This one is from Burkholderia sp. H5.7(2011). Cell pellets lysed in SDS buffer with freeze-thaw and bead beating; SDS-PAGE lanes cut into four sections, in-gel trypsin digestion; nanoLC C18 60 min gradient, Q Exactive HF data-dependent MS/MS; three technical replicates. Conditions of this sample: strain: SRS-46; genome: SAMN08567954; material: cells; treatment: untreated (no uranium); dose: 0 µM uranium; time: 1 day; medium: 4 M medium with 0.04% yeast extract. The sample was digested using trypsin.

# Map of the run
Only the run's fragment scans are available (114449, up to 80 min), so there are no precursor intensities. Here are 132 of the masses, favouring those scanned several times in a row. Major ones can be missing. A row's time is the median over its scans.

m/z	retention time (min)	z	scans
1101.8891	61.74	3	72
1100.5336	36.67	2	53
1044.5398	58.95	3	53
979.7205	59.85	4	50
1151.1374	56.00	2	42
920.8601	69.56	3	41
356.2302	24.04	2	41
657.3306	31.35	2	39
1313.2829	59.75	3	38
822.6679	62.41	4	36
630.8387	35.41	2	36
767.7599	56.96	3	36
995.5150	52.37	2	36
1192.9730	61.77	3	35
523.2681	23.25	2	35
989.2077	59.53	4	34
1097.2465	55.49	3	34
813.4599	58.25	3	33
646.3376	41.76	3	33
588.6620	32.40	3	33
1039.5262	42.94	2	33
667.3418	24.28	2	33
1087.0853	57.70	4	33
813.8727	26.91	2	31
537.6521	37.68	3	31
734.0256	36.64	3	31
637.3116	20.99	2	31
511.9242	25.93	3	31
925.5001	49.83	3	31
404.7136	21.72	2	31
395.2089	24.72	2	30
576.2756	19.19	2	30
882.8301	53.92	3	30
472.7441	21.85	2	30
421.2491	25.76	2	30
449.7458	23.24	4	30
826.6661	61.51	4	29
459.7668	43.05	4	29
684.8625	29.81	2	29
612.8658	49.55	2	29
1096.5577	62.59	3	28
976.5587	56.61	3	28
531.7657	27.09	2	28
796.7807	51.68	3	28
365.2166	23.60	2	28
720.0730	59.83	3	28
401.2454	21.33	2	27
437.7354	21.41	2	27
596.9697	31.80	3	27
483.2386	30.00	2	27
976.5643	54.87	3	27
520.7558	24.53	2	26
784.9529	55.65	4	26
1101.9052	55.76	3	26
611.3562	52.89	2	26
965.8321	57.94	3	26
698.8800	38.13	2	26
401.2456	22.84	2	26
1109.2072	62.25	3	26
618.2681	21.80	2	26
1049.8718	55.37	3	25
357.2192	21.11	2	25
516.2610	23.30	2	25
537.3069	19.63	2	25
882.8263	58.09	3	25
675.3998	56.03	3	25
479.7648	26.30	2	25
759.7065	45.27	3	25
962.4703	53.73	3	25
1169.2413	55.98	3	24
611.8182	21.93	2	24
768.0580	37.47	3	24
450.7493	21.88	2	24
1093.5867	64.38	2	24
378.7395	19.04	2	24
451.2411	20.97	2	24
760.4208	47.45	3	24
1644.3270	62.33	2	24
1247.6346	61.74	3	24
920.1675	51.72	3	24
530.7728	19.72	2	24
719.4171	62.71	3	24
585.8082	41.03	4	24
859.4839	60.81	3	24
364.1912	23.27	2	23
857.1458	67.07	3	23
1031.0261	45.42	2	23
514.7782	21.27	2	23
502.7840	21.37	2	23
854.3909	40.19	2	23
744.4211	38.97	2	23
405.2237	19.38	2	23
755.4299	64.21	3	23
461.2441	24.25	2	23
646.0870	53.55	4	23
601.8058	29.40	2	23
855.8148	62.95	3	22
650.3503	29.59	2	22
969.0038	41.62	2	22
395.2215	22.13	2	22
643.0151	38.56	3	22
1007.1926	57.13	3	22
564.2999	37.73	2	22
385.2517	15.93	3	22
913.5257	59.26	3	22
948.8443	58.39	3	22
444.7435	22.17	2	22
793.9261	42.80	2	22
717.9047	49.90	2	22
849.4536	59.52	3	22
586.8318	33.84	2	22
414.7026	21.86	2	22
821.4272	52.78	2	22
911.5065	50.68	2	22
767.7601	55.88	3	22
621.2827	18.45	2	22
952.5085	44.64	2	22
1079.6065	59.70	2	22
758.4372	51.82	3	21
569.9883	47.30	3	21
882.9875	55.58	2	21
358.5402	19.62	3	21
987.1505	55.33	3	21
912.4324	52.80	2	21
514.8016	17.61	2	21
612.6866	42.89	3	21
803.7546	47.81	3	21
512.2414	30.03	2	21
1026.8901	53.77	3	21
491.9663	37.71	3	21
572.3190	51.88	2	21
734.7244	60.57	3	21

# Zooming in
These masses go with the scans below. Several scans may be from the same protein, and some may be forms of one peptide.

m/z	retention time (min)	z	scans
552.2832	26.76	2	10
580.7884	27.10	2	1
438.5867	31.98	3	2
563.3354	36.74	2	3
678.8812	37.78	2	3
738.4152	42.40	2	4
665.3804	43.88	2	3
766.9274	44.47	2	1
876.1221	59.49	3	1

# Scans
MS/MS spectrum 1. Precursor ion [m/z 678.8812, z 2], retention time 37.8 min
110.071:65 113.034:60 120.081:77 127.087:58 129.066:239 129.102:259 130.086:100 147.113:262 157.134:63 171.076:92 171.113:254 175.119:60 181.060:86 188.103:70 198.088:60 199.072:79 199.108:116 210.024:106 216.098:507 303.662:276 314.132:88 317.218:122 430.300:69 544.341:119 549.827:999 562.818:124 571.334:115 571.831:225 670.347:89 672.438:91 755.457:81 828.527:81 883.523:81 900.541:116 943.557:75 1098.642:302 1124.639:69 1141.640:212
Peak assignments: 147.113 y1 +K; 317.218 y3 +GL; 430.300 y4 +I; 544.341 y5 +N; 828.527 y7 +LK[Carbamyl]; 943.557 y8 +D; 1141.640 y10 +PT; 571.334 y10^2+; 216.098 b2 +TN; 129.102 y1-18; 130.086 y1-17; 1124.639 y10-17; 562.818 y10-17^2+; 198.088 b2-18; 199.072 b2-17; 188.103 a2; 314.132 int. PTD
Candidates:
1) TNPTDLK[Carbamyl]NIGLK 70%
2) something unlisted 30%
From: Ferric uptake regulation protein (fur, A0A107IUC2, Burkholderia ubonensis), if the peptide is right

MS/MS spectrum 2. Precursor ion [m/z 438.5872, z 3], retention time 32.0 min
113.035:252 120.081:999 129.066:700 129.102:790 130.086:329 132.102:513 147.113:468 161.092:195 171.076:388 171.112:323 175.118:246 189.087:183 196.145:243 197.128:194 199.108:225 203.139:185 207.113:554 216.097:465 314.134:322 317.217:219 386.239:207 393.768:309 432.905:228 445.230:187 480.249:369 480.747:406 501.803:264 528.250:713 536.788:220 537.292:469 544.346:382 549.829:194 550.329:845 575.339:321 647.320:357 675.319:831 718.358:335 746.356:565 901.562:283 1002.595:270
Peak assignments: 147.113 y1 +K; 317.217 y3 +GL; 544.346 y5 +NI; 549.829 y10^2+; 216.097 b2 +TN; 129.102 y1-18; 130.086 y1-17; 432.905 prec-17^3+
Candidates:
1) TNPTDLKNIGLK 90%
From: Ferric uptake regulation protein (fur, A0A107IUC2, Burkholderia ubonensis)

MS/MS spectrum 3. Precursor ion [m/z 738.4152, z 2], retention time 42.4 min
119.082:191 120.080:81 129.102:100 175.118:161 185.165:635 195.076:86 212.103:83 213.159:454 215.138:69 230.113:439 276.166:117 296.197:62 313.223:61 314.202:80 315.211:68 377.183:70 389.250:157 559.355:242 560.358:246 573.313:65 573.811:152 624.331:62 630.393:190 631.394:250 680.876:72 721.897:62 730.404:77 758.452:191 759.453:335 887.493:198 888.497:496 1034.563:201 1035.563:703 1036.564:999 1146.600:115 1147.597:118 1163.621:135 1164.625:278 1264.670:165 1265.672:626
Peak assignments: 175.118 y1 +R; 276.166 y2 +T; 389.250 y3 +L; 559.355 y5 +GL; 630.393 y6 +A; 758.452 y7 +Q; 887.493 y8 +E; 1034.563 y9 +F; 213.159 b2 +VL; 296.197 b3-18; 185.165 a2; 377.183 int. TQF; 120.080 immonium F
Candidates:
1) VLTQFEQAGLLTR 99%
From: Ferric uptake regulation protein (fur, A0A107IUC2, Burkholderia ubonensis)

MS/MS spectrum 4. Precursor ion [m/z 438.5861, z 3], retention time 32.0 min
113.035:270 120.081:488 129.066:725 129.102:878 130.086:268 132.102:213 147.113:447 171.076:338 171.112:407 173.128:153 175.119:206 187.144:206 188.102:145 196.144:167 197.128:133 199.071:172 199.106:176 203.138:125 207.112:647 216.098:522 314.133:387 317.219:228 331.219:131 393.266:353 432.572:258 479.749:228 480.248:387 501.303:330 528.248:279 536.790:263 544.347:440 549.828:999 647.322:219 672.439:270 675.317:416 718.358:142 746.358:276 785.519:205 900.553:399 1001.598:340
The same precursor as scan 2 and at about the same time. Shared peaks include scan 2's b2, y1, y3, y5 and y10^2+.
Peak assignments: 147.113 y1 +K; 317.219 y3 +GL; 544.347 y5 +NI; 672.439 y6 +K; 785.519 y7 +L; 393.266 y7^2+; 900.553 y8 +D; 1001.598 y9 +T; 501.303 y9^2+; 549.828 y10^2+ +P; 216.098 b2 +TN; 129.102 y1-18; 130.086 y1-17; 199.071 b2-17; 188.102 a2; 314.133 int. PTD
Candidates:
1) TNPTDLKNIGLK 99%
From: Ferric uptake regulation protein (fur, A0A107IUC2, Burkholderia ubonensis)

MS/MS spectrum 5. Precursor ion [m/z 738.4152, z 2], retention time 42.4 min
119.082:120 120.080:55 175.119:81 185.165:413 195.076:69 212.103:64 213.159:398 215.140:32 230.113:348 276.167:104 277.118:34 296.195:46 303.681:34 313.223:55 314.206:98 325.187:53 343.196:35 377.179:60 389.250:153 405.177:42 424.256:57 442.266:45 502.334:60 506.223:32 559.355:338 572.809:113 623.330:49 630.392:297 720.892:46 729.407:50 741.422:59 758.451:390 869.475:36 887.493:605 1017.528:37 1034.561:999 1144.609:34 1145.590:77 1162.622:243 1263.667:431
Same precursor as scan 3 and at about the same time. Shared peaks include that scan's y1, y2, y3, y5, y6, y7, y8 and y9.
Peak assignments: 175.119 y1 +R; 276.167 y2 +T; 389.250 y3 +L; 502.334 y4 +L; 559.355 y5 +G; 630.392 y6 +A; 758.451 y7 +Q; 887.493 y8 +E; 1034.561 y9 +F; 1162.622 y10 +Q; 1263.667 y11 +T; 213.159 b2 +VL; 314.206 b3 +T; 442.266 b4 +Q; 741.422 y7-17; 869.475 y8-18; 1017.528 y9-17; 1144.609 y10-18; 1145.590 y10-17; 572.809 y10-18^2+; 623.330 y11-18^2+; 296.195 b3-18; 424.256 b4-18; 185.165 a2; 729.407 prec-18^2+; 212.103 int. TQ-18; 215.140 int. LT; 230.113 int. TQ; 277.118 int. FE; 325.187 int. LTQ-18; 343.196 int. LTQ; 377.179 int. TQF; 405.177 int. QFE; 506.223 int. TQFE; 120.080 immonium F
Candidates:
1) VLTQFEQAGLLTR 99%
From: Ferric uptake regulation protein (fur, A0A107IUC2, Burkholderia ubonensis)

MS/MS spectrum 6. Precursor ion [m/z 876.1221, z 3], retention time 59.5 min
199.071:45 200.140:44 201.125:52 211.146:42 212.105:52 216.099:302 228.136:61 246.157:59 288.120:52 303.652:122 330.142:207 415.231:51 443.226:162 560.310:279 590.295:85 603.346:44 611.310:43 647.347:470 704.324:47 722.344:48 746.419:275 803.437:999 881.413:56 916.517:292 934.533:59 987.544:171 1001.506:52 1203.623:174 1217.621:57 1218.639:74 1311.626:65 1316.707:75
Peak assignments: none made
Candidates: no confident match

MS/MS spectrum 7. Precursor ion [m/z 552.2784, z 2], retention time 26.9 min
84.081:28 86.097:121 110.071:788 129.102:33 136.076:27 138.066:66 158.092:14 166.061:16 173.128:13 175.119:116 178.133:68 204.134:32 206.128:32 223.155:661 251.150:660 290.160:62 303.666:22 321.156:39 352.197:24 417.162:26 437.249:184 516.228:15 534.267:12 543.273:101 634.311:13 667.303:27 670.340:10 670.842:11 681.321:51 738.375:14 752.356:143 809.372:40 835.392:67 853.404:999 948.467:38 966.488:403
Peak assignments: 175.119 y1 +R; 437.249 y3 +VY; 681.321 y5 +ED; 752.356 y6 +A; 853.404 y7 +T; 966.488 y8 +L; 251.150 b2 +HL; 352.197 b3 +T; 667.303 b6 +AED; 158.092 y1-17; 321.156 y2-17; 835.392 y7-18; 948.467 y8-18; 534.267 b5-18; 223.155 a2; 543.273 prec-18^2+; 417.162 int. TAED; 86.097 immonium L/I; 110.071 immonium H; 136.076 immonium Y
Candidates:
1) HLTAEDVYR 99%
From: Ferric uptake regulation protein (fur, A0A107IUC2, Burkholderia ubonensis)

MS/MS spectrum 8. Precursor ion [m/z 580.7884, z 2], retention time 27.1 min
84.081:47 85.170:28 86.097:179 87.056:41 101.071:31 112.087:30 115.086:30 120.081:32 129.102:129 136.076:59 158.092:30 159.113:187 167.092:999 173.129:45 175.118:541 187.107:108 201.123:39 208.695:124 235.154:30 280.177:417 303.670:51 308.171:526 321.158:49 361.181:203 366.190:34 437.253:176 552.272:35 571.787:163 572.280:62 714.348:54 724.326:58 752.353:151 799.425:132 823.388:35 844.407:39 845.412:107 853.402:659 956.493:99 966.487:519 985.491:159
Compared with scan 7, the neutral mass is about 57.02 Da heavier. The peaks in common include that scan's y1, y3, y6, y7 and y8. Moved by the same mass: scan 7's b2 to 308.171, b6 to 724.326.
Peak assignments: 175.118 y1 +R; 437.253 y3 +VY; 552.272 y4 +D; 752.353 y6 +AE; 853.402 y7 +T; 966.487 y8 +L; 308.171 b2 +H[Carbamidomethyl]L; 724.326 b6; 823.388 b7 +V; 158.092 y1-17; 321.158 y2-17; 167.092 a1; 280.177 a2; 571.787 prec-18^2+; 572.280 prec-17^2+; 86.097 immonium L/I; 112.087 immonium R-17; 136.076 immonium Y
Candidates:
1) H[Carbamidomethyl]LTAEDVYR 80%
2) [Carbamidomethyl]-HLTAEDVYR 10%
Same sequence; the site is what is uncertain.
From: Ferric uptake regulation protein (fur, A0A107IUC2, Burkholderia ubonensis)

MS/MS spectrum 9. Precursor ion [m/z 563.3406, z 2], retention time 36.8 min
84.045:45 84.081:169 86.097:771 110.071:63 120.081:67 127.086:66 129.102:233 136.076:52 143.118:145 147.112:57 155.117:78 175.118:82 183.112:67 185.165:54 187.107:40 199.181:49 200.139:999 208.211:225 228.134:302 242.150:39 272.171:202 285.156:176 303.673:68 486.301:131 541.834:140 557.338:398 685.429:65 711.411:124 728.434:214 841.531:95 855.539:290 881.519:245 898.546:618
Peak assignments: 175.118 y1 +R; 272.171 y2 +P; 486.301 y4 +TL; 557.338 y5 +A; 728.434 y6 +K[Carbamyl]; 841.531 y7 +L; 898.546 y8 +G; 228.134 b2 +NI; 285.156 b3 +G; 711.411 y6-17; 881.519 y8-17; 200.139 a2; 86.097 immonium L/I
Candidates:
1) NIGLK[Carbamyl]ATLPR 90%
From: Ferric uptake regulation protein (fur, A0A107IUC2, Burkholderia ubonensis)

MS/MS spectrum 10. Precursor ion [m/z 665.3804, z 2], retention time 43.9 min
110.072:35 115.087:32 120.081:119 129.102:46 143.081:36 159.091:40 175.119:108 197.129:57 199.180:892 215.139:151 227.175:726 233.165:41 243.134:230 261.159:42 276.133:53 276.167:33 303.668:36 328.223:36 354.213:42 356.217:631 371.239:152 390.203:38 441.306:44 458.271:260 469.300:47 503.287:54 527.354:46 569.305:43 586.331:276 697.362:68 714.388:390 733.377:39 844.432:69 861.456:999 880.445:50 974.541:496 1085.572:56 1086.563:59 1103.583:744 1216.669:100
Peak assignments: 175.119 y1 +R; 371.239 y3 +PV; 458.271 y4 +S; 586.331 y5 +Q; 714.388 y6 +Q; 861.456 y7 +F; 974.541 y8 +I; 1103.583 y9 +E; 1216.669 y10 +L; 227.175 b2 +IL; 356.217 b3 +E; 469.300 b4 +I; 354.213 y3-17; 569.305 y5-17; 697.362 y6-17; 844.432 y7-17; 1085.572 y9-18; 1086.563 y9-17; 199.180 a2; 328.223 a3; 441.306 a4; 197.129 int. PV; 215.139 int. LE-28; 233.165 int. IF-28; 243.134 int. LE; 261.159 int. IF; 276.133 int. FQ; 390.203 int. EIF; 503.287 int. LEIF; 120.081 immonium F
Candidates:
1) ILEIFQQSPVR 99%
From: Ferric uptake regulation protein (fur, A0A107IUC2, Burkholderia ubonensis)

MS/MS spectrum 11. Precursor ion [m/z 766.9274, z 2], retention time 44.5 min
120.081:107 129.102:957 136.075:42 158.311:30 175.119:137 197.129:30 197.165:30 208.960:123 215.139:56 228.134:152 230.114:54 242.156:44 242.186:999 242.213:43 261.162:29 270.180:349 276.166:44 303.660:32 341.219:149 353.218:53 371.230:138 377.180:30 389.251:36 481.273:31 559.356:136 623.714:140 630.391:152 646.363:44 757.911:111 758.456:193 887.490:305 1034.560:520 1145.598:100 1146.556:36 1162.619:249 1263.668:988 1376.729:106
Relative to scan 3, this peptide measures about 57.02 Da heavier. Shared peaks include that scan's y1, y2, y3, y5, y6, y7, y8 and y9. Moved by the same mass: scan 3's b2 to 270.180.
Peak assignments: 175.119 y1 +R; 276.166 y2 +T; 389.251 y3 +L; 559.356 y5 +GL; 630.391 y6 +A; 758.456 y7 +Q; 887.490 y8 +E; 1034.560 y9 +F; 1162.619 y10 +Q; 1263.668 y11 +T; 270.180 b2 +[Carbamidomethyl]-VL; 371.230 b3 +T; 646.363 b5 +QF; 1145.598 y10-17; 353.218 b3-18; 481.273 b4-18; 129.102 a1; 242.186 a2; 757.911 prec-18^2+; 197.129 int. LT-18; 215.139 int. LT; 230.114 int. TQ; 377.180 int. TQF; 120.081 immonium F
Candidates:
1) [Carbamidomethyl]-VLTQFEQAGLLTR 70%
2) something unlisted 30%
From: Ferric uptake regulation protein (fur, A0A107IUC2, Burkholderia ubonensis), if the peptide is right

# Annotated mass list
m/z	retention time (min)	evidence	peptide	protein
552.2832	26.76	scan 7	HLTAEDVYR	fur
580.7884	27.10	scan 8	H[Carbamidomethyl]LTAEDVYR (site uncertain)	fur
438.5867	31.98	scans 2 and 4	TNPTDLKNIGLK	fur
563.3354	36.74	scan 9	NIGLK[Carbamyl]ATLPR	fur
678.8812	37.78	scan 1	TNPTDLK[Carbamyl]NIGLK (uncertain)	fur, if the peptide is right
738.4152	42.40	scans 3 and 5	VLTQFEQAGLLTR	fur
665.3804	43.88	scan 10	ILEIFQQSPVR	fur
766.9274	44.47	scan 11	[Carbamidomethyl]-VLTQFEQAGLLTR (uncertain)	fur, if the peptide is right
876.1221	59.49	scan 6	unknown	-

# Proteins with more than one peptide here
- Scans 2, 3, 4, 5, 7, 8, 9 and 10: 5 peptides of Ferric uptake regulation protein (fur, A0A107IUC2, Burkholderia ubonensis). These scans cover residues 2-18, 21-40 and 57-69 of its 142 residues. Scans 1 and 11 may belong here too.